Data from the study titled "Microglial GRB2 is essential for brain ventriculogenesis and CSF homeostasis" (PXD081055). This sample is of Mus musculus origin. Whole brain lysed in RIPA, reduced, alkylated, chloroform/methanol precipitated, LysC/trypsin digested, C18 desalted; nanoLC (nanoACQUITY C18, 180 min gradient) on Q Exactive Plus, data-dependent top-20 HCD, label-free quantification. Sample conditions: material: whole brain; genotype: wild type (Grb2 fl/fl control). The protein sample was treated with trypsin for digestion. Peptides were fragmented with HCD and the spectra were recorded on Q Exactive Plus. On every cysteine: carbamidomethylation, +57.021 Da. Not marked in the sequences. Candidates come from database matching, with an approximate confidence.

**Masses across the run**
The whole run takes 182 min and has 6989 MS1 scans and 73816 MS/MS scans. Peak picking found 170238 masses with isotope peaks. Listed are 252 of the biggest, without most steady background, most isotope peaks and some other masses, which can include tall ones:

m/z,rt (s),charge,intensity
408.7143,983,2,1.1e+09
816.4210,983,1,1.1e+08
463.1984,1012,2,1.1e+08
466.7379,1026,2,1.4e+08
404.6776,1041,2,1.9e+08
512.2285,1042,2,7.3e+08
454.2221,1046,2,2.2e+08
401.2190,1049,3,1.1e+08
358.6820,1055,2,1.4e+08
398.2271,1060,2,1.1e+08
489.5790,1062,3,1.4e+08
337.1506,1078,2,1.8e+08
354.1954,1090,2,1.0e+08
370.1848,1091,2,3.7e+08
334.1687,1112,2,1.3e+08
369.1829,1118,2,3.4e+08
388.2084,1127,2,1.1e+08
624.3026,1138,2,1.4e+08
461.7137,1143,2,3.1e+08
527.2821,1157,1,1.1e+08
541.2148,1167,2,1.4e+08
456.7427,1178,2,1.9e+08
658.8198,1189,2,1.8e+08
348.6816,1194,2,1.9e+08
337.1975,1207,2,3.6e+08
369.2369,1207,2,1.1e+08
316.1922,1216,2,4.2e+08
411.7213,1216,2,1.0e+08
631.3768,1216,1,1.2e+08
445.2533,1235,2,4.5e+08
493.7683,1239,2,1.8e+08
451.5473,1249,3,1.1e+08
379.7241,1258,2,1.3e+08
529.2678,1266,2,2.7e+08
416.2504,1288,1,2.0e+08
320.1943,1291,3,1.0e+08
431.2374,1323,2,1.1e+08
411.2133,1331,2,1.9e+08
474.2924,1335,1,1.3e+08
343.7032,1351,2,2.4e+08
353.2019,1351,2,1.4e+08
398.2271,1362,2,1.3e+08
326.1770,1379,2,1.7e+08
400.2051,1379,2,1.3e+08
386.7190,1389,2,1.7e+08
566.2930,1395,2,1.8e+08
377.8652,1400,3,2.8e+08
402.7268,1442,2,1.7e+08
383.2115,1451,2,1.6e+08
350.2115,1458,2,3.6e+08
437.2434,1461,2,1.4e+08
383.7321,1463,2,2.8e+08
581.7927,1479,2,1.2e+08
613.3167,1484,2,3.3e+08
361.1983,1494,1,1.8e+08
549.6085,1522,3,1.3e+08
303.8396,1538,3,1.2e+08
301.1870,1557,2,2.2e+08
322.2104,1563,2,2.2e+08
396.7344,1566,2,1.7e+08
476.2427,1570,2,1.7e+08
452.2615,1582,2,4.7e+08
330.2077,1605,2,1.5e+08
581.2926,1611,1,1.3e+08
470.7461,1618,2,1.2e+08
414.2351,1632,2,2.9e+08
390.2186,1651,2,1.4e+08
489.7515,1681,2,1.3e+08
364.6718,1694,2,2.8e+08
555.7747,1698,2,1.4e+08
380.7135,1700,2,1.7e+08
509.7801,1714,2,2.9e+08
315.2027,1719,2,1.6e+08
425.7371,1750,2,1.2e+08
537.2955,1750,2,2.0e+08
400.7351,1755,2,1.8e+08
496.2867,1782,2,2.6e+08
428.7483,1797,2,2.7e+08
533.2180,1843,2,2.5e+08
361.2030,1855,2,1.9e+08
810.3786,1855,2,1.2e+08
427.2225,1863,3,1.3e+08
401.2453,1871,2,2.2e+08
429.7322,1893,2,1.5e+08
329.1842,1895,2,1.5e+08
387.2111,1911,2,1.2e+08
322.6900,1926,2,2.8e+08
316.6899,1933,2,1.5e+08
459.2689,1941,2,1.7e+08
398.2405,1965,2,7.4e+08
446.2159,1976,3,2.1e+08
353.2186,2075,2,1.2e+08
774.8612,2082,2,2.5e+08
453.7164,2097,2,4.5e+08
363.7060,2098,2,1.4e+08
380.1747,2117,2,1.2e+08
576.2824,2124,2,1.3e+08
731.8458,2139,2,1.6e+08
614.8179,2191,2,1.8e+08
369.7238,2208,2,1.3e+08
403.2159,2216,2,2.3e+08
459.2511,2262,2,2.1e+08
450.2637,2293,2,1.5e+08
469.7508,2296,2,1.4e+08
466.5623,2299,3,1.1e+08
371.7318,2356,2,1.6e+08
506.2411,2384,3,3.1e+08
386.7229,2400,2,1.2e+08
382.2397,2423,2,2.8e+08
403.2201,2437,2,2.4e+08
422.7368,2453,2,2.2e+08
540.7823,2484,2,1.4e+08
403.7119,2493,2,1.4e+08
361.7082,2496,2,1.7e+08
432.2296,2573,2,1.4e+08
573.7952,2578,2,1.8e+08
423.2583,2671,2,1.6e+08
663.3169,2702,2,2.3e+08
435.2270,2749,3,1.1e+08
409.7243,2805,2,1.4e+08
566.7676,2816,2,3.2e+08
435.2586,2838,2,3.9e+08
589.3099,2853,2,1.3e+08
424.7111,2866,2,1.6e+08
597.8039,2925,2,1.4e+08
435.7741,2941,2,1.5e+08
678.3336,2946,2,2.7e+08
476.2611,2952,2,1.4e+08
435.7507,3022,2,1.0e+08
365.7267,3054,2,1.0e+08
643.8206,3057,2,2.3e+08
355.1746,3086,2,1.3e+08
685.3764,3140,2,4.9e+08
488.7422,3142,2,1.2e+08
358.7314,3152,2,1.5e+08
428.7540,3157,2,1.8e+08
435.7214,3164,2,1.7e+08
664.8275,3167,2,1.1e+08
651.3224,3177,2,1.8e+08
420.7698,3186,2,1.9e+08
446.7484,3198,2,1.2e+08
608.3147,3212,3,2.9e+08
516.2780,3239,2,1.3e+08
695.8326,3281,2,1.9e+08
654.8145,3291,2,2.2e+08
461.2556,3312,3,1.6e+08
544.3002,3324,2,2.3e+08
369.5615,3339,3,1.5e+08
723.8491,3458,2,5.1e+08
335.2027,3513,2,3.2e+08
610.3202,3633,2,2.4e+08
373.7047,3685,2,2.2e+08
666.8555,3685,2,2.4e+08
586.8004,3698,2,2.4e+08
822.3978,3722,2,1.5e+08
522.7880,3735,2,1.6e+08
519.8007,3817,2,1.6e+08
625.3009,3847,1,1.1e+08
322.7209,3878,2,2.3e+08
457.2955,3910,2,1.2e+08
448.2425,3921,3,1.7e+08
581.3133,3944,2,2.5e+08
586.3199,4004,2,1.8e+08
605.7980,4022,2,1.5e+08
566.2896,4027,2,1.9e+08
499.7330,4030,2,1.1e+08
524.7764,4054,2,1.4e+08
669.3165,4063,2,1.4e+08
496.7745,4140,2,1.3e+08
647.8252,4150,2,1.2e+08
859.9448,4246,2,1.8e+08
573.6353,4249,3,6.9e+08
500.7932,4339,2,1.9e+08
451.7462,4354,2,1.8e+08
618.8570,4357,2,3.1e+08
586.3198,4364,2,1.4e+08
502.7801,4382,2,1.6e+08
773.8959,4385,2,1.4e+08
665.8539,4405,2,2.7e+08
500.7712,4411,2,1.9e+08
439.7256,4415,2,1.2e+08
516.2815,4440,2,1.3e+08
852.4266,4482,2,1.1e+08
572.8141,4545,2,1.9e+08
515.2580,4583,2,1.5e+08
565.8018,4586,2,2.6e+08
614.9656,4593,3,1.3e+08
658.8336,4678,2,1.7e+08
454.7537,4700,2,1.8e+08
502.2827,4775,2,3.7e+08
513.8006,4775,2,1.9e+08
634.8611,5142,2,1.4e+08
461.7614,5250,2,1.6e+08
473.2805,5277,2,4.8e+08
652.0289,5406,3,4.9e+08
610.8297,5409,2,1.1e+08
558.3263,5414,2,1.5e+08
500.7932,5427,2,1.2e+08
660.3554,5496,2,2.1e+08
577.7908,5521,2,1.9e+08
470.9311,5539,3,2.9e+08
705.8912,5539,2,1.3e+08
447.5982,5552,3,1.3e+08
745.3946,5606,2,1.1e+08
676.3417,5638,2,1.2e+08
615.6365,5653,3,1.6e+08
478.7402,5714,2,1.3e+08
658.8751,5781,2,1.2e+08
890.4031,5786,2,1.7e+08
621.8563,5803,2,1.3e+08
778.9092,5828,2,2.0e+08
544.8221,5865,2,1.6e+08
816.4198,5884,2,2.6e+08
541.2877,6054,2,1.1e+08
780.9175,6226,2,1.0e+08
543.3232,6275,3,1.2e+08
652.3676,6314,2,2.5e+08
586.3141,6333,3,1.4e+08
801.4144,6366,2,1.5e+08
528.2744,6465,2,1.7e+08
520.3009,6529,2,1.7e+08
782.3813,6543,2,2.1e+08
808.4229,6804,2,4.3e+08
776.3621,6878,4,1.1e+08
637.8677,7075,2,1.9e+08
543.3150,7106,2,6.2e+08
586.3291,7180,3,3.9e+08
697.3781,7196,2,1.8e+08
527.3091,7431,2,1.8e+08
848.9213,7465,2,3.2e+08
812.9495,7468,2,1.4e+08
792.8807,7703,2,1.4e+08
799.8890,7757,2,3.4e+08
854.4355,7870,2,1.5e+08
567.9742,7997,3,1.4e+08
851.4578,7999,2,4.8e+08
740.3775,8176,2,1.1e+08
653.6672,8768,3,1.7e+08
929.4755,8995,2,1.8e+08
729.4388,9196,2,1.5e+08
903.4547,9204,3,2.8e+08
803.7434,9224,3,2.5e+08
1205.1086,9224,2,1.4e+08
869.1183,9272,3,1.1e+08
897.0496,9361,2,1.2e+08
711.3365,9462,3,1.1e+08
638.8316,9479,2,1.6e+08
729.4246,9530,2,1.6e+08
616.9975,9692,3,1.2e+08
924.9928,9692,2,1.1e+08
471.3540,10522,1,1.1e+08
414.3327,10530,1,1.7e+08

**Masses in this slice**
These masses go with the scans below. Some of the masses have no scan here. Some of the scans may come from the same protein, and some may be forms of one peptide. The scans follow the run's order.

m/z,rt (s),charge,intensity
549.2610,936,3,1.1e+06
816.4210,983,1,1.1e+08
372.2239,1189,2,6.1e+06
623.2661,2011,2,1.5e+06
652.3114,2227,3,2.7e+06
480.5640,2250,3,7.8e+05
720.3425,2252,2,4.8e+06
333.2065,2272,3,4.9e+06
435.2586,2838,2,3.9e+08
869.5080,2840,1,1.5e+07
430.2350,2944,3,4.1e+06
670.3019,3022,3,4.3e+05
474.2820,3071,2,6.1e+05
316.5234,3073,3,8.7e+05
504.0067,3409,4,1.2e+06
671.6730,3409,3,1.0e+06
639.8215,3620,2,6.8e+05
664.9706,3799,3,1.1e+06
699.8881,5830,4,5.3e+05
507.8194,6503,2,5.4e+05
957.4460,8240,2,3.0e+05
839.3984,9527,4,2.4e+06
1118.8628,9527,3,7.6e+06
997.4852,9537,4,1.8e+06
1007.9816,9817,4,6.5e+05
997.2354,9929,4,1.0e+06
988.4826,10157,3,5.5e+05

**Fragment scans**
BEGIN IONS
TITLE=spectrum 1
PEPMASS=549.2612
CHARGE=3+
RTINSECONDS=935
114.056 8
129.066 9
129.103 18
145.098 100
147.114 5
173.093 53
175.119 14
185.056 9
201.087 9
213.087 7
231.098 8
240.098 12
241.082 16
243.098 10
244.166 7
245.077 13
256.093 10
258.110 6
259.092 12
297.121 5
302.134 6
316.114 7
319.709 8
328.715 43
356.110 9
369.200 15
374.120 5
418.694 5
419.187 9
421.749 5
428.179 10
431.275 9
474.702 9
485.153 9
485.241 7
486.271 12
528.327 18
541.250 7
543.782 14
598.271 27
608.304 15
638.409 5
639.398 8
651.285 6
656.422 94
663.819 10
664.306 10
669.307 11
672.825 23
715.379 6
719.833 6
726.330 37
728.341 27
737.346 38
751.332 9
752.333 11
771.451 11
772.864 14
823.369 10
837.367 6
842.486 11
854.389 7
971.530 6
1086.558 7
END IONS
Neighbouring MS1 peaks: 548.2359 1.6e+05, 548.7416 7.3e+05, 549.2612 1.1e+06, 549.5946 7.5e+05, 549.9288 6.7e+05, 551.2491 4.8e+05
Top hit: TAEEEDEADPKRQK
Est. probability: 0.99
Source protein: Ptms protein (Ptms, Q66JR8)
Annotated peaks: y1 = 147.11 | y3 = 431.28 | y5 = 656.42 | y5++ = 328.72 | y6 = 771.45 | y7 = 842.49 | y7++ = 421.75 | y8 = 971.53 | y8++ = 486.27 | y9 = 1086.56 | y9++ = 543.78 | y10++ = 608.30 | y11++ = 672.83 | y12++ = 737.35 | y13++ = 772.86 | b2 = 173.09 | b3 = 302.13 | y1-H2O = 129.10 | y5-NH3 = 639.40 | y11-H2O++ = 663.82 | y11-NH3++ = 664.31 | y12-H2O++ = 728.34 | a2 = 145.10 | int. AE = 201.09 | int. DP = 213.09 | int. EE-CO = 231.10 | int. EE-H2O = 241.08 | int. ED = 245.08 | int. EE = 259.09 | int. DEA = 316.11 | int. EED-H2O = 356.11 | int. EED = 374.12

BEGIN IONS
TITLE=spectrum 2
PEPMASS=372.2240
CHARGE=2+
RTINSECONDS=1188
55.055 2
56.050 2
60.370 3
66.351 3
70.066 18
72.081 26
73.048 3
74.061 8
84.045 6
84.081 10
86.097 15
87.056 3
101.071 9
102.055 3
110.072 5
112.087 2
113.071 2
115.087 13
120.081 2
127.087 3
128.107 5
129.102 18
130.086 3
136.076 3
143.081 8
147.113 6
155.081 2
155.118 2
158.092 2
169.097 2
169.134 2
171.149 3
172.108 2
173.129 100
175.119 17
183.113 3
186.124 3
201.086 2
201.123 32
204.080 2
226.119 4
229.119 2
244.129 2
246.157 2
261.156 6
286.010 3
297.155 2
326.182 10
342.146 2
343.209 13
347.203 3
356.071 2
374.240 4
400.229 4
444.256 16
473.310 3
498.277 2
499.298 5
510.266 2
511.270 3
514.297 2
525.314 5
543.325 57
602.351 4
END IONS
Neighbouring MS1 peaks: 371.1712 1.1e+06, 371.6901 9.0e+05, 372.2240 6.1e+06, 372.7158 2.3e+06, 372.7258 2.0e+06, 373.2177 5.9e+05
Top hit: TVVTPAR
Est. probability: 0.99
Source protein: Acyl-protein thioesterase 2 (Lypla2, Q9WTL7)
Annotated peaks: y1 = 175.12 | y2 = 246.16 | y3 = 343.21 | y4 = 444.26 | y5 = 543.33 | b2 = 201.12 | y1-NH3 = 158.09 | y3-NH3 = 326.18 | y5-H2O = 525.31 | b2-H2O = 183.11 | a1 = 74.06 | a2 = 173.13 | int. PA = 169.10 | immonium P = 70.07 | immonium V = 72.08 | immonium R-NH3 = 112.09

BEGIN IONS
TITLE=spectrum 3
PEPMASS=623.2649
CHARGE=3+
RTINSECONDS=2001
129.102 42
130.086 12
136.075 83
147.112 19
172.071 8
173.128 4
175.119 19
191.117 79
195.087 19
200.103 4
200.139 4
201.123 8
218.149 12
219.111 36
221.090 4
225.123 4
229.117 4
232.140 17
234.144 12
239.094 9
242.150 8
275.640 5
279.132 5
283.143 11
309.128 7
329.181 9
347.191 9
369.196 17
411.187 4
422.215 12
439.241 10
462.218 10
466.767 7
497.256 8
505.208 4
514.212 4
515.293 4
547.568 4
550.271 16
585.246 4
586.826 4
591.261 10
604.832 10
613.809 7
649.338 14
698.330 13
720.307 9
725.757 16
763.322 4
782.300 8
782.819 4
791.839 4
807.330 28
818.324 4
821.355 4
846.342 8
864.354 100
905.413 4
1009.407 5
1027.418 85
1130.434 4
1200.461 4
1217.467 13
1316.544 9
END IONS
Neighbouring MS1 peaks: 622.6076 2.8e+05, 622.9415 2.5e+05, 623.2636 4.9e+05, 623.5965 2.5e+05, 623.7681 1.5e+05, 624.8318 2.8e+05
Top hit: GGGGGGGGPGGEQETQELASK, carrying a potassium ion in place of a proton (+37.956 Da) at an undetermined site
Est. probability: 0.40
Source protein: Transcriptional regulator protein Pur-beta (Purb, O35295), if the peptide is right
Annotated peaks: y1 = 147.11 | y2 = 234.14 | y15++ = 763.32 | y16++ = 791.84 | y19+++ = 585.25 | b3 = 172.07 | y1-H2O = 129.10 | y1-NH3 = 130.09 | y4-NH3++ = 201.12 | y6-H2O++ = 329.18

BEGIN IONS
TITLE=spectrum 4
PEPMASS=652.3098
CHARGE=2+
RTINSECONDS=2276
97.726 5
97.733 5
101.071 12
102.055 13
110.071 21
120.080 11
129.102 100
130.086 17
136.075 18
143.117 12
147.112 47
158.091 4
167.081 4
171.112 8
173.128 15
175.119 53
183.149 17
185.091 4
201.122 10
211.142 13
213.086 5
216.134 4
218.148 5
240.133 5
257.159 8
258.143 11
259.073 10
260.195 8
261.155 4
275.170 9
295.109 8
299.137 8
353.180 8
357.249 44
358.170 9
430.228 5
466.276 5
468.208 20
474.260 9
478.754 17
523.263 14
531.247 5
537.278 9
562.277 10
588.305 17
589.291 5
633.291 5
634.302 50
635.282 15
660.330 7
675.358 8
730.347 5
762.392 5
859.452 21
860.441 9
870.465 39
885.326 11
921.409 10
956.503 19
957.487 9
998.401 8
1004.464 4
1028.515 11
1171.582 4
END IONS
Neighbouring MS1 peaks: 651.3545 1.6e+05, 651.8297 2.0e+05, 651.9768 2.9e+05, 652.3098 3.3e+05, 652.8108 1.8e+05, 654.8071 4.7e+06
Top hit: AVELCAQPDSGR via the M+1 peak
Est. probability: 0.30
Other contenders: ELEQEREDQK (confidence 0.05)
More than one sequence is compatible with the scan.
Source protein: Microtubule-actin cross-linking factor 1, isoforms 6/7 (Macf1, Q69ZZ9), if the peptide is right
Annotated peaks, assuming the first: y1 = 175.12 | y5 = 531.25 | y7 = 730.35 | b2 = 171.11 | y1-NH3 = 158.09 | a2 = 143.12 | immonium Q = 101.07 | immonium E = 102.06

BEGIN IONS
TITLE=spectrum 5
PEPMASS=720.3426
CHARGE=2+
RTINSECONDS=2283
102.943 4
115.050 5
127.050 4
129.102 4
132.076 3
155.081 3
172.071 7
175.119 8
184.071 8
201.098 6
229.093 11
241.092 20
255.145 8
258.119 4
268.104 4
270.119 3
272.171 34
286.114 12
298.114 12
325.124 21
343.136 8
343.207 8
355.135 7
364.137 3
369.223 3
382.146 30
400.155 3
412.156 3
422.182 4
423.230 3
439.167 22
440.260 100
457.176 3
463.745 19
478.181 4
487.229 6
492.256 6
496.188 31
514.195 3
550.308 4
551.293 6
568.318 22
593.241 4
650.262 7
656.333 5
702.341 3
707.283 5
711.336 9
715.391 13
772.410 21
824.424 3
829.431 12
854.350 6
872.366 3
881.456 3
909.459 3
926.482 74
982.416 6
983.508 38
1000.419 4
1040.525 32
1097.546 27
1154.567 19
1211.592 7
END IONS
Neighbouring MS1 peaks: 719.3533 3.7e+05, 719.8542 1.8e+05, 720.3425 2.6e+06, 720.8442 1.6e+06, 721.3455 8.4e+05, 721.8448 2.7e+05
Top hit: GGGGGGGGGPGGFQPAPR
Est. probability: 0.99
Source protein: Transcriptional regulator protein Pur-beta (Purb, O35295)
Annotated peaks: y1 = 175.12 | y2 = 272.17 | y3 = 343.21 | y4 = 440.26 | y5 = 568.32 | y6 = 715.39 | y7 = 772.41 | y8 = 829.43 | y9 = 926.48 | y9++ = 463.75 | y10 = 983.51 | y10++ = 492.26 | y11 = 1040.53 | y12 = 1097.55 | y13 = 1154.57 | y14 = 1211.59 | b2 = 115.05 | b3 = 172.07 | b4 = 229.09 | b5 = 286.11 | b6 = 343.14 | b7 = 400.16 | b8 = 457.18 | b9 = 514.20 | b13 = 872.37 | b14 = 1000.42 | y2-NH3 = 255.15 | y4-NH3 = 423.23 | y5-NH3 = 551.29 | y9-NH3 = 909.46 | b5-H2O = 268.10 | b6-H2O = 325.12 | b7-H2O = 382.15 | b8-H2O = 439.17 | b9-H2O = 496.19 | b10-H2O = 593.24 | b11-H2O = 650.26 | b12-H2O = 707.28 | b13-H2O = 854.35 | b14-H2O = 982.42 | a4 = 201.10 | a5 = 258.12 | precursor-H2O++ = 711.34 | int. GP = 155.08 | int. PGGFQ = 487.23

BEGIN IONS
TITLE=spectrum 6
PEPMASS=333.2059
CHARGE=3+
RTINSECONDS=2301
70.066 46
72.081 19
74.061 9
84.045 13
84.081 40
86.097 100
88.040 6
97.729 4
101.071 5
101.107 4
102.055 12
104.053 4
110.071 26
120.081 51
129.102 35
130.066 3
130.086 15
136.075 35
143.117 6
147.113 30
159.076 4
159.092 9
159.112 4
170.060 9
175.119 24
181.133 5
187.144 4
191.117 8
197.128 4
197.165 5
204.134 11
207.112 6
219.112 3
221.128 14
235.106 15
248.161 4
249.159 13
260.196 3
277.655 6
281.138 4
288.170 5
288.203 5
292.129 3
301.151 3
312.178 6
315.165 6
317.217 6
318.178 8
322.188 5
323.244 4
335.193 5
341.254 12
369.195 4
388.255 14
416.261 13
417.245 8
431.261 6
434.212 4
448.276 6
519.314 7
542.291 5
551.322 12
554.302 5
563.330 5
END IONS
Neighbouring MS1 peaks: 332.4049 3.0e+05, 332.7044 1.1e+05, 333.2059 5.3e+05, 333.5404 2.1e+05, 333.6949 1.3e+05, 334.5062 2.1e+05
Top hit: KVIPELNGK
Est. probability: 0.98
Source protein: Glyceraldehyde-3-phosphate dehydrogenase (Gapdh, P16858)
Annotated peaks: y1 = 147.11 | y1++ = 74.06 | y2 = 204.13 | y3 = 318.18 | y4 = 431.26 | b3 = 341.25 | y1-H2O = 129.10 | y1-NH3 = 130.09 | y3-NH3 = 301.15 | y5-H2O = 542.29 | b3-H2O = 323.24 | b8-H2O++ = 417.25 | a1 = 101.11 | immonium P = 70.07 | immonium V = 72.08 | immonium E-H2O = 84.05 | immonium K-NH3 = 84.08 | immonium L/I = 86.10 | immonium E = 102.06

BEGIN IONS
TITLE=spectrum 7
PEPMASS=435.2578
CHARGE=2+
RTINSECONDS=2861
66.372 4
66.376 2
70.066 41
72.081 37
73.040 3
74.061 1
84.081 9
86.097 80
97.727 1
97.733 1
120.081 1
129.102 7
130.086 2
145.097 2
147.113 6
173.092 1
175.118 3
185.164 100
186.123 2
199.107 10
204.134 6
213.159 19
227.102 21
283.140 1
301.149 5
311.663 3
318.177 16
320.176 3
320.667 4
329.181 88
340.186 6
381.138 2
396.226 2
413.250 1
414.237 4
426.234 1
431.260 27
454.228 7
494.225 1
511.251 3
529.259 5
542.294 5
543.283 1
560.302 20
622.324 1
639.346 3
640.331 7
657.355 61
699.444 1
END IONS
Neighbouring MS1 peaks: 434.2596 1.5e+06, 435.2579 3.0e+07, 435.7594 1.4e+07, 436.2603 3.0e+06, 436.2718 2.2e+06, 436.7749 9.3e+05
Against scan 6, the neutral mass is about 128.09 Da lighter. Shared peaks include scan 6's y1, y2, y3 and y4. Shifted by that mass: that scan's b3 to 213.16 (b2 here).
Top hit: VIPELNGK
Est. probability: 0.99
Source protein: Glyceraldehyde-3-phosphate dehydrogenase (Gapdh, P16858)
Annotated peaks: y1 = 147.11 | y2 = 204.13 | y3 = 318.18 | y4 = 431.26 | y5 = 560.30 | y6 = 657.36 | y6++ = 329.18 | b2 = 213.16 | y1-H2O = 129.10 | y1-NH3 = 130.09 | y2-H2O = 186.12 | y3-NH3 = 301.15 | y4-H2O = 413.25 | y4-NH3 = 414.24 | y5-H2O = 542.29 | y6-H2O = 639.35 | y6-NH3 = 640.33 | y6-H2O++ = 320.18 | y6-NH3++ = 320.67 | a2 = 185.16 | int. PE-CO = 199.11 | int. PE = 227.10 | int. IPE = 340.19 | int. PELN = 454.23 | int. PELNG = 511.25 | immonium P = 70.07 | immonium V = 72.08 | immonium K-NH3 = 84.08 | immonium L/I = 86.10

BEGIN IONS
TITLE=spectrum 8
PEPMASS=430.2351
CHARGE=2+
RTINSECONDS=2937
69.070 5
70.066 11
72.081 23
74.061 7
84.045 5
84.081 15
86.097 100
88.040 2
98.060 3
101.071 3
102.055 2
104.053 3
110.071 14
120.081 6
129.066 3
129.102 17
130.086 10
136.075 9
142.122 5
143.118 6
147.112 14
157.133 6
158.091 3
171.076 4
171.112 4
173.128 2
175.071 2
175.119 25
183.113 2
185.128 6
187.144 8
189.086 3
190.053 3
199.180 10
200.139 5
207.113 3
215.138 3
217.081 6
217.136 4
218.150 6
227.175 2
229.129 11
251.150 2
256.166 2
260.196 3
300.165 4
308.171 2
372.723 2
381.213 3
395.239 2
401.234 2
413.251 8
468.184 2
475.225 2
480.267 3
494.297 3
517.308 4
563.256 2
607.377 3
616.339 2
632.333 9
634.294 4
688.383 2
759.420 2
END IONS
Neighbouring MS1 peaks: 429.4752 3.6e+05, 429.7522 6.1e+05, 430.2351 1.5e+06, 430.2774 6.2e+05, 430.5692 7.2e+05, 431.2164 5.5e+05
Top hit: unknown

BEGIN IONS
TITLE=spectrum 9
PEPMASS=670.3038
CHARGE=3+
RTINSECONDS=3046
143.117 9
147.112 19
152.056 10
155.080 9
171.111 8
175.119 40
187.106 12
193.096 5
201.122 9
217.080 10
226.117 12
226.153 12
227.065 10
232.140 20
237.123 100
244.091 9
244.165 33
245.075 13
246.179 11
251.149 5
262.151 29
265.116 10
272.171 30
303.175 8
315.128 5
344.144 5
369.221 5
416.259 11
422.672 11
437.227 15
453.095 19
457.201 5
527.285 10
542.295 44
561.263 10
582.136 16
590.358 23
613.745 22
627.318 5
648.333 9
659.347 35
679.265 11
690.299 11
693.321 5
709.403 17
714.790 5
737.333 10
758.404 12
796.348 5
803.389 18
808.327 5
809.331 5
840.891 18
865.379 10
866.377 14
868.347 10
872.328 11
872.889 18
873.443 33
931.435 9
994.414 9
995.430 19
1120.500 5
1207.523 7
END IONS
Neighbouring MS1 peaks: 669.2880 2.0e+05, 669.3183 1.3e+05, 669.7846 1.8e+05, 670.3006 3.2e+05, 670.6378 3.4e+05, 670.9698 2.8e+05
Top hit: TYPGVM[+15.9949]HSSCPQEMAAVK
Est. probability: 0.90
Source protein: Acyl-protein thioesterase 2 (Lypla2, Q9WTL7)
Annotated peaks: y1 = 147.11 | y2 = 246.18 | y6 = 648.33 | y8 = 873.44 | y8++ = 437.23 | y10 = 1120.50 | y11 = 1207.52 | y16++ = 872.89 | b2 = 265.12 | y16-CH4SO++ = 840.89 | a2 = 237.12

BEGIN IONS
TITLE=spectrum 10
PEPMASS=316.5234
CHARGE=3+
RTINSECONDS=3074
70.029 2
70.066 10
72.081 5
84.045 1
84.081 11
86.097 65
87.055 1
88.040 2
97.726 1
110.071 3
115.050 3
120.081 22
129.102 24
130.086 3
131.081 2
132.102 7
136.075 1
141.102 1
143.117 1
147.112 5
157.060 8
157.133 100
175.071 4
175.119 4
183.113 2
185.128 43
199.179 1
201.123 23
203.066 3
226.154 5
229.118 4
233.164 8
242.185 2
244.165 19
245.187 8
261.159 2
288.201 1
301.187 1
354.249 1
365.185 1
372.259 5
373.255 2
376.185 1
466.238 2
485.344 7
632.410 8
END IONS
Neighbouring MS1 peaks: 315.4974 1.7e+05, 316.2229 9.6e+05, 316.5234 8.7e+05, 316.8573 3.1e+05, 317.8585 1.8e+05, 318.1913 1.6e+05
Top hit: SDLFLKPK
Est. probability: 0.99
Source protein: Regulator of G-protein signaling 10 (Rgs10, Q9CQE5)
Annotated peaks: y1 = 147.11 | y2 = 244.17 | y3 = 372.26 | y4 = 485.34 | y5 = 632.41 | y6++ = 373.26 | b2 = 203.07 | y1-H2O = 129.10 | y1-NH3 = 130.09 | y2-H2O = 226.15 | y3-H2O = 354.25 | a2 = 175.07 | int. DLF = 376.19 | immonium P = 70.07 | immonium K-NH3 = 84.08 | immonium L/I = 86.10 | immonium D = 88.04 | immonium F = 120.08

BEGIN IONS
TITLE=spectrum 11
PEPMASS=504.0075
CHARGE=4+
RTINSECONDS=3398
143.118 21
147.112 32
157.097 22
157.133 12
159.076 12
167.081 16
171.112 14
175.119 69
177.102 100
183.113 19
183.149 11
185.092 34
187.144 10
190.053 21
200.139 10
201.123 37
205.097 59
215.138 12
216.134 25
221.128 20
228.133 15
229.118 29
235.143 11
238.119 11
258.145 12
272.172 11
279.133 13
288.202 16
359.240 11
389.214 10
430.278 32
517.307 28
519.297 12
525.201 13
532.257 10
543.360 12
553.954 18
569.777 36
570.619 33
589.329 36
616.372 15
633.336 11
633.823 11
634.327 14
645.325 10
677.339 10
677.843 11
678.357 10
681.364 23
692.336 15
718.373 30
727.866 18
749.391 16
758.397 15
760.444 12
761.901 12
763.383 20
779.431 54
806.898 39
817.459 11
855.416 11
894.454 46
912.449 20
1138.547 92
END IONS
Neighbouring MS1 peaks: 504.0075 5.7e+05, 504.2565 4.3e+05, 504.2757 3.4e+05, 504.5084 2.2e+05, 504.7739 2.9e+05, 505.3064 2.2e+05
Top hit: GFVPSATSKPEGHESLVDR
Est. probability: 0.99
Source protein: Valine--tRNA ligase (Vars1, Q9Z1Q9)
Annotated peaks: y1 = 175.12 | y3 = 389.21 | y5 = 589.33 | y6 = 718.37 | y8 = 912.45 | y10 = 1138.55 | y10++ = 569.78 | y11++ = 633.82 | y12++ = 677.34 | y13++ = 727.87 | y14++ = 763.38 | y15++ = 806.90 | y16+++ = 570.62 | b2 = 205.10 | a2 = 177.10 | int. PS-CO = 157.10 | int. SA = 159.08 | int. PS-H2O = 167.08 | int. SL-H2O = 183.11 | int. PS = 185.09 | int. SL = 201.12 | int. SK = 216.13 | y11++ 13C = 634.33 | y12++ 13C = 677.84
Further peaks fit a co-eluting peptide: GGSHDAPENTLAAIR, charge 3, m/z 503.59; its peaks: y2 = 288.20 | y3 = 359.24 | y4 = 430.28 | b6 = 525.20 | y5 = 543.36

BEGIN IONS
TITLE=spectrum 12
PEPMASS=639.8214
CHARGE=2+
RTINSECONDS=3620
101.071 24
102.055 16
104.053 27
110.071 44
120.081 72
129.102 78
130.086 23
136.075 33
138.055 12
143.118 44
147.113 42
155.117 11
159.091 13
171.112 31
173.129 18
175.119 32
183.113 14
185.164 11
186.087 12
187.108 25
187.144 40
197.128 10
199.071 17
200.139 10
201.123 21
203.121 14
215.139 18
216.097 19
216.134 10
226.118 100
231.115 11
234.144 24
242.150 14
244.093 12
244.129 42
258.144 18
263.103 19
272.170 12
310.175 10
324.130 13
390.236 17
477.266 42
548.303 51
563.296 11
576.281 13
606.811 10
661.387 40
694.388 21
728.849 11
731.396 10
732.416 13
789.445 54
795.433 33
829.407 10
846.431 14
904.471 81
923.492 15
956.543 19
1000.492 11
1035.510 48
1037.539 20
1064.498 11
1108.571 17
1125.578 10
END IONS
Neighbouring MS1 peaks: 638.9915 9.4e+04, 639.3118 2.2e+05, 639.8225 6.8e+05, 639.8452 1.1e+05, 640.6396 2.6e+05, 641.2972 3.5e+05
Top hit: GSVMDGAIASGVSK
Est. probability: 0.99
Source protein: WD repeat-containing protein 20 (Wdr20, Q3UWE6)
Annotated peaks: y1 = 147.11 | y2 = 234.14 | y4 = 390.24 | y5 = 477.27 | y6 = 548.30 | y7 = 661.39 | y9 = 789.45 | y10 = 904.47 | y11 = 1035.51 | b3 = 244.13 | y1-H2O = 129.10 | y1-NH3 = 130.09 | b3-H2O = 226.12 | a3 = 216.13 | int. ASG = 216.10 | int. GAI = 242.15 | int. DGA = 244.09 | immonium M = 104.05

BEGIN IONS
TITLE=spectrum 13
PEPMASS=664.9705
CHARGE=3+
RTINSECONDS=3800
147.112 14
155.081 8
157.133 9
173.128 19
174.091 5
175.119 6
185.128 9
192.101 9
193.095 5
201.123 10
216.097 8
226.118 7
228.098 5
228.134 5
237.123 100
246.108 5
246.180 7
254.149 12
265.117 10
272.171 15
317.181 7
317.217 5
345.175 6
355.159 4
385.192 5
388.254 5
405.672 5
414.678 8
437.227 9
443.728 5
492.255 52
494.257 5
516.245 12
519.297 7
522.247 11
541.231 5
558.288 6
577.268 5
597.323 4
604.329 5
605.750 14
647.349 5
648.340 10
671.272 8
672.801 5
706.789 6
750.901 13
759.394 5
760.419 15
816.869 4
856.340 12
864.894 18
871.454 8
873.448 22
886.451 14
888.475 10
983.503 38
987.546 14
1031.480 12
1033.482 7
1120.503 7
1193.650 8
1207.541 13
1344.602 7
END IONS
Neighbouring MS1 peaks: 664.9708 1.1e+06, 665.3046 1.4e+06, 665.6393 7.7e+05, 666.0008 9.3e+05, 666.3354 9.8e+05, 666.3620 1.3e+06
Against scan 9, this peptide measures about 16.00 Da lighter. The peaks in common include scan 9's b2, y1, y2, y6, y8, y8++, y10 and y11. Shifted by that mass, divided by the ion's charge: scan 9's y16++ to 864.89.
Top hit: TYPGVMHSSCPQEMAAVK
Est. probability: 0.99
Source protein: Acyl-protein thioesterase 2 (Lypla2, Q9WTL7)
Annotated peaks: y1 = 147.11 | y2 = 246.18 | y3 = 317.22 | y4 = 388.25 | y5 = 519.30 | y6 = 648.34 | y8 = 873.45 | y8++ = 437.23 | y9 = 1033.48 | y10 = 1120.50 | y11 = 1207.54 | y12 = 1344.60 | y12++ = 672.80 | y16++ = 864.89 | b2 = 265.12 | a2 = 237.12 | int. PGV = 254.15 | int. PQE = 355.16 | int. PGVM = 385.19 | int. PGVMH = 522.25

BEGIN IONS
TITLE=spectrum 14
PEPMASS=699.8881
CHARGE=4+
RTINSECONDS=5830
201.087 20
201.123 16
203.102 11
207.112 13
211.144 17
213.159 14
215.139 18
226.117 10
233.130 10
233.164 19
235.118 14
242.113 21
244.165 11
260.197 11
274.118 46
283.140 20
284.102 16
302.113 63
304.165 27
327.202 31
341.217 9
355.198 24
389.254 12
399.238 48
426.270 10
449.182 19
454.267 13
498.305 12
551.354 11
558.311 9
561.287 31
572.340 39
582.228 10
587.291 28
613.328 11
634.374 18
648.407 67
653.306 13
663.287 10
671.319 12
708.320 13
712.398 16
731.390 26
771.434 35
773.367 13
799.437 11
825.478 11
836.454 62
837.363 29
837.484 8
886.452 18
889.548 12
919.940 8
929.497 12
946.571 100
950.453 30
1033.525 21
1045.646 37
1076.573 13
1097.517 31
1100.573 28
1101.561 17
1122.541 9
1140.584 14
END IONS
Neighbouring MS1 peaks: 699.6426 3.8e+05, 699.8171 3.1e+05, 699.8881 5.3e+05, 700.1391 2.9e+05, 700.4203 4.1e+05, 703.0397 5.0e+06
Top hit: AENGKLVIN[+0.9840]GKPITIFQERDPTNIK
Est. probability: 0.40
Source protein: Glyceraldehyde-3-phosphate dehydrogenase (Gapdh, P16858), if the peptide is right
Annotated peaks: y2 = 260.20 | y5 = 572.34 | y9 = 1100.57 | y12++ = 731.39 | y14++ = 836.45 | b2 = 201.09 | b6 = 613.33 | b7 = 712.40 | b8 = 825.48 | b5-NH3++ = 242.11

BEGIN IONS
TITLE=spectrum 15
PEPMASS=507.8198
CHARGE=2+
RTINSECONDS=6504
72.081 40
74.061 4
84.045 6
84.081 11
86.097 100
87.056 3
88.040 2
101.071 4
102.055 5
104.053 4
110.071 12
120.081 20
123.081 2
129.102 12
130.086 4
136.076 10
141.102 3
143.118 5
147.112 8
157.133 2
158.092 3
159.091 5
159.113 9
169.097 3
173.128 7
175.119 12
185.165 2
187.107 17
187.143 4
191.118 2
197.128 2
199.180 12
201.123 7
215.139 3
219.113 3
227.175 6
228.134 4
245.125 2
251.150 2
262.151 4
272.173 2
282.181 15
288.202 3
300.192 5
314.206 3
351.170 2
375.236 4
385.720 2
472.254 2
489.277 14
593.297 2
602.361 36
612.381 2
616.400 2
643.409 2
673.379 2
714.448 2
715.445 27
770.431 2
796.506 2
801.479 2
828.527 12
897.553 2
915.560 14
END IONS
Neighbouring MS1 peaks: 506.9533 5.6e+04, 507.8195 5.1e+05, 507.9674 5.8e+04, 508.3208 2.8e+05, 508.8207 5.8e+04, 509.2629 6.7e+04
Top hit: VSLLLNLSR
Est. probability: 0.99
Source protein: Protein TANC2 (Tanc2, A2A690)
Annotated peaks: y1 = 175.12 | y2 = 262.15 | y3 = 375.24 | y4 = 489.28 | y5 = 602.36 | y6 = 715.45 | y7 = 828.53 | y8 = 915.56 | b2 = 187.11 | b3 = 300.19 | y1-NH3 = 158.09 | y2-NH3 = 245.13 | y4-NH3 = 472.25 | y8-H2O = 897.55 | b2-H2O = 169.10 | b3-H2O = 282.18 | a2 = 159.11 | int. SL-CO = 173.13 | int. LL-CO = 199.18 | int. SL = 201.12 | int. LL = 227.18 | int. LN = 228.13 | int. SLL = 314.21 | immonium V = 72.08 | immonium L/I = 86.10 | immonium N = 87.06

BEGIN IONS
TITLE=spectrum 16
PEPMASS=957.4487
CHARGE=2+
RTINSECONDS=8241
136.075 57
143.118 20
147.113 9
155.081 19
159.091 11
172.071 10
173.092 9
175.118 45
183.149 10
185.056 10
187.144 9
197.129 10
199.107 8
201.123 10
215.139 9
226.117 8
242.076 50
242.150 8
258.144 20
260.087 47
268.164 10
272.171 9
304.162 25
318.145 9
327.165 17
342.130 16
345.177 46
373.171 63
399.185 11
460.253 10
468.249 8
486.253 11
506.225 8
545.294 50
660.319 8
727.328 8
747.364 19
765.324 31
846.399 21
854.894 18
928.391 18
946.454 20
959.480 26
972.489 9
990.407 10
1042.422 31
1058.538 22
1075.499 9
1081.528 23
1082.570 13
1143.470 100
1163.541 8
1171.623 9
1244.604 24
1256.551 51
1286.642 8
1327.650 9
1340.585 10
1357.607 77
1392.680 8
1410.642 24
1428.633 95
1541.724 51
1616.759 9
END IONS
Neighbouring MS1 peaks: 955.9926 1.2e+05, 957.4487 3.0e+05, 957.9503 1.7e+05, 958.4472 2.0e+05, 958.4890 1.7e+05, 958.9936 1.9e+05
Top hit: DSGIIATLTNYSENMER
Est. probability: 0.99
Source protein: Protein TANC2 (Tanc2, A2A690)
Annotated peaks: y1 = 175.12 | y2 = 304.16 | y6 = 765.32 | y7 = 928.39 | y8 = 1042.42 | y9 = 1143.47 | y10 = 1256.55 | y11 = 1357.61 | y12 = 1428.63 | y13 = 1541.72 | b3 = 260.09 | b4 = 373.17 | b5 = 486.25 | y11-NH3 = 1340.59 | y12-H2O = 1410.64 | b2-H2O = 185.06 | b3-H2O = 242.08 | b5-H2O = 468.25 | a4 = 345.18 | int. AT-H2O = 155.08 | int. AT = 173.09 | int. TL-CO = 187.14 | int. TL-H2O = 197.13 | int. TL = 215.14 | int. SGI = 258.14 | immonium Y = 136.08

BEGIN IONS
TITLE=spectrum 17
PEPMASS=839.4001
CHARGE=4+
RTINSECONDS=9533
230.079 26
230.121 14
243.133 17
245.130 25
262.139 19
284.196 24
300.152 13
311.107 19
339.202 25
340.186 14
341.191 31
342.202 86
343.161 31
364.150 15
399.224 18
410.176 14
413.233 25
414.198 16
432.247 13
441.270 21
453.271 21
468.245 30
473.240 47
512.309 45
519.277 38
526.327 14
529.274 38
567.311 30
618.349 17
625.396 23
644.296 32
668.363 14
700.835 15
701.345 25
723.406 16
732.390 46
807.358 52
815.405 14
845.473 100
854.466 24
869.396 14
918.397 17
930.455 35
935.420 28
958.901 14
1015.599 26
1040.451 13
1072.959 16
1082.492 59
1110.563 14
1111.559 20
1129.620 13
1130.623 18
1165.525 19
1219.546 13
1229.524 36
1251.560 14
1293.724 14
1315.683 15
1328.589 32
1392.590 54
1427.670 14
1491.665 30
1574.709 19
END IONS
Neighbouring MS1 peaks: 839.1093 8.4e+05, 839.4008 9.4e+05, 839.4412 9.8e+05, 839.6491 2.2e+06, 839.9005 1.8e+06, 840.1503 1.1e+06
Top hit: VEIVAINDPFIDLNYM[+15.9949]VYM[+15.9949]FQYDSTHGK
Est. probability: 0.99
Source protein: Glyceraldehyde-3-phosphate dehydrogenase (Gapdh, P16858)
Annotated peaks: y3 = 341.19 | y5 = 529.27 | y6 = 644.30 | y7 = 807.36 | y8 = 935.42 | y9 = 1082.49 | y10 = 1229.52 | y11 = 1392.59 | y12 = 1491.67 | b3 = 342.20 | b4 = 441.27 | b5 = 512.31 | b6 = 625.40 | b8 = 854.47 | y8-NH3 = 918.40 | y10-CH4SO = 1165.53 | y11-CH4SO = 1328.59 | int. IVA = 284.20 | int. IND = 343.16 | int. YM[+15.9949]V = 410.18 | int. AIND = 414.20 | int. DPFI = 473.24

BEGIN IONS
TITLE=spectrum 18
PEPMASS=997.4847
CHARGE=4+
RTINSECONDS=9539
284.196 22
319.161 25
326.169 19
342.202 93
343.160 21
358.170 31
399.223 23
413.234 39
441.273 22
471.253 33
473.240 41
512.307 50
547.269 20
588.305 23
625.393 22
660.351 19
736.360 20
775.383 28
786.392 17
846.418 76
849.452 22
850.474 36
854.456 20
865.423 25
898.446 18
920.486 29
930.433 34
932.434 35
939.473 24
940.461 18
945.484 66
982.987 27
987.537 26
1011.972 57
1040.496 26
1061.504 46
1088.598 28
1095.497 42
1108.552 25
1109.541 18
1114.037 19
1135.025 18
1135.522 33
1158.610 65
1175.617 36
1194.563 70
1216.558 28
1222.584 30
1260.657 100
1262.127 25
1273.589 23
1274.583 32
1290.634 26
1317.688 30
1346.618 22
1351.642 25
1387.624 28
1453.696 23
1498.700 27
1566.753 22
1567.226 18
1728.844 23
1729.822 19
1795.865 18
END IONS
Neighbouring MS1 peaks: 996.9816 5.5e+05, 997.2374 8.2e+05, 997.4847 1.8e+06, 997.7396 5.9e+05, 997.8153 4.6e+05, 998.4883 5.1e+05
Top hit: VEIVAINDPFIDLNYM[+15.9949]VYMFQYDSTHGKFNGTVK via the M+2 peak
Est. probability: 0.90
Source protein: Glyceraldehyde-3-phosphate dehydrogenase (Gapdh, P16858)
Annotated peaks: y8 = 850.47 | y9 = 987.54 | y10 = 1088.60 | y11 = 1175.62 | y11++ = 588.31 | y12 = 1290.63 | y13 = 1453.70 | y15 = 1728.84 | y16++ = 930.43 | y17++ = 1011.97 | y18++ = 1061.50 | y19++ = 1135.03 | y20++ = 1216.56 | y21++ = 1273.59 | y23++ = 1387.62 | b3 = 342.20 | b4 = 441.27 | b5 = 512.31 | b6 = 625.39 | b8 = 854.46 | b30+++ = 1194.56 | y11-NH3 = 1158.61 | int. IVA = 284.20 | int. IND = 343.16 | int. DPFI = 473.24 | y19++ 13C = 1135.52

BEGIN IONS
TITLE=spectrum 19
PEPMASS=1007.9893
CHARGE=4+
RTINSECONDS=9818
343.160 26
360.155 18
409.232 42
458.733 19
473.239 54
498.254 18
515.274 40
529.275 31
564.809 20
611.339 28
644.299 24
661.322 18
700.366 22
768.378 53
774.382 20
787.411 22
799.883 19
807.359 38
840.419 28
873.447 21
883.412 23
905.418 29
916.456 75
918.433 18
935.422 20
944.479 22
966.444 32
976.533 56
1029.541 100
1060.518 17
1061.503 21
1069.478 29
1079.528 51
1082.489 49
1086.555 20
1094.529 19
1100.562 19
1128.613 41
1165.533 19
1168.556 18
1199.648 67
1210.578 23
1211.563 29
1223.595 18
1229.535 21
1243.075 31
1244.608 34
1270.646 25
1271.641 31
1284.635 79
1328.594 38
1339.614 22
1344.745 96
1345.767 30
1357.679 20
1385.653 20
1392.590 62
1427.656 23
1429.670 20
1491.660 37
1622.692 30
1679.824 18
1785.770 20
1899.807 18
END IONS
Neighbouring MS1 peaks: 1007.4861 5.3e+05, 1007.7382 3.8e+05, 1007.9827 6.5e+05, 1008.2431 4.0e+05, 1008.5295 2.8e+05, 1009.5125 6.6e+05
Top hit: AAICSGKVEIVAINDPFIDLNYMVYM[+15.9949]FQYDSTHGK via the M+3 peak
Est. probability: 0.95
Source protein: Glyceraldehyde-3-phosphate dehydrogenase (Gapdh, P16858)
Annotated peaks: y5 = 529.28 | y6 = 644.30 | y7 = 807.36 | y8 = 935.42 | y9 = 1082.49 | y10 = 1229.54 | y11 = 1392.59 | y12 = 1491.66 | y13 = 1622.69 | y14 = 1785.77 | y15 = 1899.81 | y20++ = 1243.08 | b8 = 787.41 | b9 = 916.46 | b9++ = 458.73 | b10 = 1029.54 | b10++ = 515.27 | b11 = 1128.61 | b11++ = 564.81 | b12 = 1199.65 | y10-CH4SO = 1165.53 | y11-CH4SO = 1328.59 | y12-CH4SO = 1427.66 | int. IND = 343.16 | int. DPF = 360.16 | int. DPFI = 473.24 | int. PFIDLN = 700.37

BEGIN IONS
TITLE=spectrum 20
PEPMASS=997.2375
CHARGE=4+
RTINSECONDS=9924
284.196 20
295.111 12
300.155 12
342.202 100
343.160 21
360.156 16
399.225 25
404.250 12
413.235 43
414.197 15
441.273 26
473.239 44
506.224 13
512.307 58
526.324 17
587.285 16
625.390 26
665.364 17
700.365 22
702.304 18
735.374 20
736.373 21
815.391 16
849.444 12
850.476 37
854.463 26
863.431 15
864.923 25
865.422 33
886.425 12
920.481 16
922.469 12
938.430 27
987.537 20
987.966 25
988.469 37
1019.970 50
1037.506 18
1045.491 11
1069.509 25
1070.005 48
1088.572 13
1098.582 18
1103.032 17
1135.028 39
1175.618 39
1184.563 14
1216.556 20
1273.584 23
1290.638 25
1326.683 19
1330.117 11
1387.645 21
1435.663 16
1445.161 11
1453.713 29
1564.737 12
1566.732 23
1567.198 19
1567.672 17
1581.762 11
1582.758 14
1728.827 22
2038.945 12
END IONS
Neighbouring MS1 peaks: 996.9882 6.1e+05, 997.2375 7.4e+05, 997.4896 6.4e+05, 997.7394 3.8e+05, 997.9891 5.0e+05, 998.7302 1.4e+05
Top hit: VEIVAINDPFIDLNYMVYM[+15.9949]FQYDSTHGKFNGTVK via the M+1 peak
Est. probability: 0.99
Source protein: Glyceraldehyde-3-phosphate dehydrogenase (Gapdh, P16858)
Annotated peaks: y4 = 404.25 | y6 = 665.36 | y8 = 850.48 | y9 = 987.54 | y10 = 1088.57 | y11 = 1175.62 | y12 = 1290.64 | y13 = 1453.71 | y14 = 1581.76 | y15 = 1728.83 | y15++ = 864.92 | y16++ = 938.43 | y17 = 2038.95 | y17++ = 1019.97 | y18++ = 1069.51 | y19++ = 1135.03 | y20++ = 1216.56 | y21++ = 1273.58 | y22++ = 1330.12 | y23++ = 1387.65 | b3 = 342.20 | b4 = 441.27 | b5 = 512.31 | b6 = 625.39 | b8 = 854.46 | b10 = 1098.58 | b12 = 1326.68 | y14-NH3 = 1564.74 | y17-CH4SO++ = 987.97 | y18-CH4SO++ = 1037.51 | y19-CH4SO++ = 1103.03 | y20-CH4SO++ = 1184.56 | y24-NH3++ = 1435.66 | int. IVA = 284.20 | int. YM = 295.11 | int. IND = 343.16 | int. DPF = 360.16 | int. AIND = 414.20 | int. DPFI = 473.24 | int. DLNY = 506.22 | int. PFIDLN = 700.37 | y15++ 13C = 865.42 | y17-CH4SO++ 13C = 988.47 | y18++ 13C = 1070.01 | y14 13C = 1582.76

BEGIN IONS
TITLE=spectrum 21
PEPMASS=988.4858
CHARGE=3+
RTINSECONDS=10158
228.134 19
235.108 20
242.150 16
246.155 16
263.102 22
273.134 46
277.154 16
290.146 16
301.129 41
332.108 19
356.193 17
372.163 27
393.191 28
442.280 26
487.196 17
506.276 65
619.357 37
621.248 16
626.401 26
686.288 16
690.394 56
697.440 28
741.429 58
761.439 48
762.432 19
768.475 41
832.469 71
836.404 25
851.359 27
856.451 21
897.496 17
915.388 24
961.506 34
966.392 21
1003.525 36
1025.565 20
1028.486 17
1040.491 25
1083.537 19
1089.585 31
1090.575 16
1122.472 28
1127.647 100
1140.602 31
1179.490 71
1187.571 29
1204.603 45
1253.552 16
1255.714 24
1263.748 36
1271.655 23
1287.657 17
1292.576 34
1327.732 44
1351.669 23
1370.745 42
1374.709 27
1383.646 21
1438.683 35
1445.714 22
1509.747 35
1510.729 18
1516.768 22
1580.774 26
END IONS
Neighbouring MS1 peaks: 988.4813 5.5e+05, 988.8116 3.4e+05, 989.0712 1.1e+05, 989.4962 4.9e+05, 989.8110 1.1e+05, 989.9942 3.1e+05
Top hit: NWADAQTQIQNIAASFDQEAAAILM[+15.9949]AR
Est. probability: 0.99
Source protein: Protein transport protein Sec23A (Sec23a, Q01405)
Annotated peaks: y2 = 246.16 | y3 = 393.19 | y4 = 506.28 | y5 = 619.36 | y6 = 690.39 | y7 = 761.44 | y8 = 832.47 | y9 = 961.51 | y10 = 1089.59 | y11 = 1204.60 | y12 = 1351.67 | y13 = 1438.68 | y14 = 1509.75 | y15 = 1580.77 | b2 = 301.13 | b3 = 372.16 | b4 = 487.20 | b6 = 686.29 | b8 = 915.39 | b9 = 1028.49 | b12 = 1383.65 | y4-CH4SO = 442.28 | y6-CH4SO = 626.40 | y7-CH4SO = 697.44 | y8-CH4SO = 768.48 | y11-CH4SO = 1140.60 | y11-NH3 = 1187.57 | y13-CH4SO = 1374.71 | y15-CH4SO = 1516.77 | y24-H2O++ = 1287.66 | b11-NH3 = 1253.55 | a2 = 273.13 | int. NI = 228.13 | int. SF = 235.11 | int. QI = 242.15 | int. FD = 263.10 | int. IQN = 356.19

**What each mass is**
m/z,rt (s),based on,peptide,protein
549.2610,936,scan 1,TAEEEDEADPKRQK,Ptms
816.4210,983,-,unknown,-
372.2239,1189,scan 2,TVVTPAR,Lypla2
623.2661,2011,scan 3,GGGGGGGGPGGEQETQELASK with a potassium ion in place of a proton (+37.956 Da); the site is not settled (only a guess),"Purb, if the peptide is right"
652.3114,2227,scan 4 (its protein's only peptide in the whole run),AVELCAQPDSGR via the M+1 peak (only a guess),"Macf1, if the peptide is right (rests on one peptide)"
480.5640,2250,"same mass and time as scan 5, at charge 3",GGGGGGGGGPGGFQPAPR,Purb
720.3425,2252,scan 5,GGGGGGGGGPGGFQPAPR,Purb
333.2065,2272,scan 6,KVIPELNGK,Gapdh
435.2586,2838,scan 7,VIPELNGK,Gapdh
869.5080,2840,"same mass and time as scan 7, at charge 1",VIPELNGK,Gapdh
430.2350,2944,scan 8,unknown,-
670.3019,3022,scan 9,TYPGVM[+15.9949]HSSCPQEMAAVK,Lypla2
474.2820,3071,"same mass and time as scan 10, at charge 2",SDLFLKPK,Rgs10
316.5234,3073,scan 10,SDLFLKPK,Rgs10
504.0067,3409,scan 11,GFVPSATSKPEGHESLVDR,Vars1
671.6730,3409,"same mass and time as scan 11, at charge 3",GFVPSATSKPEGHESLVDR,Vars1
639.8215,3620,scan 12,GSVMDGAIASGVSK,Wdr20
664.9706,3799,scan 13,TYPGVMHSSCPQEMAAVK,Lypla2
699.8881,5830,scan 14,AENGKLVIN[+0.9840]GKPITIFQERDPTNIK (only a guess),"Gapdh, if the peptide is right"
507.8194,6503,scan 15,VSLLLNLSR,Tanc2
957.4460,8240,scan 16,DSGIIATLTNYSENMER,Tanc2
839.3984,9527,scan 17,VEIVAINDPFIDLNYM[+15.9949]VYM[+15.9949]FQYDSTHGK,Gapdh
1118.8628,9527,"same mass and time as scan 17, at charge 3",VEIVAINDPFIDLNYM[+15.9949]VYM[+15.9949]FQYDSTHGK,Gapdh
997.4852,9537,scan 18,VEIVAINDPFIDLNYM[+15.9949]VYMFQYDSTHGKFNGTVK via the M+2 peak,Gapdh
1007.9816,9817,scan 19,AAICSGKVEIVAINDPFIDLNYMVYM[+15.9949]FQYDSTHGK via the M+3 peak,Gapdh
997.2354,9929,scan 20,VEIVAINDPFIDLNYMVYM[+15.9949]FQYDSTHGKFNGTVK via the M+1 peak,Gapdh
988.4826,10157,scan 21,NWADAQTQIQNIAASFDQEAAAILM[+15.9949]AR,Sec23a

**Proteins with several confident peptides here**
- Scans 2, 9 and 13: 2 peptides of Acyl-protein thioesterase 2 (Lypla2, Q9WTL7). These scans cover residues 193-199 and 204-221 of its 231 residues.
- Scans 6, 7, 17, 18, 19 and 20: 5 peptides of Glyceraldehyde-3-phosphate dehydrogenase (Gapdh, P16858). These scans cover residues 19-59 and 217-225 of its 333 residues. Scan 14 may belong here too.
- Scans 15 and 16: 2 peptides of Protein TANC2 (Tanc2, A2A690). These scans cover residues 178-194 and 1291-1299 of its 1994 residues.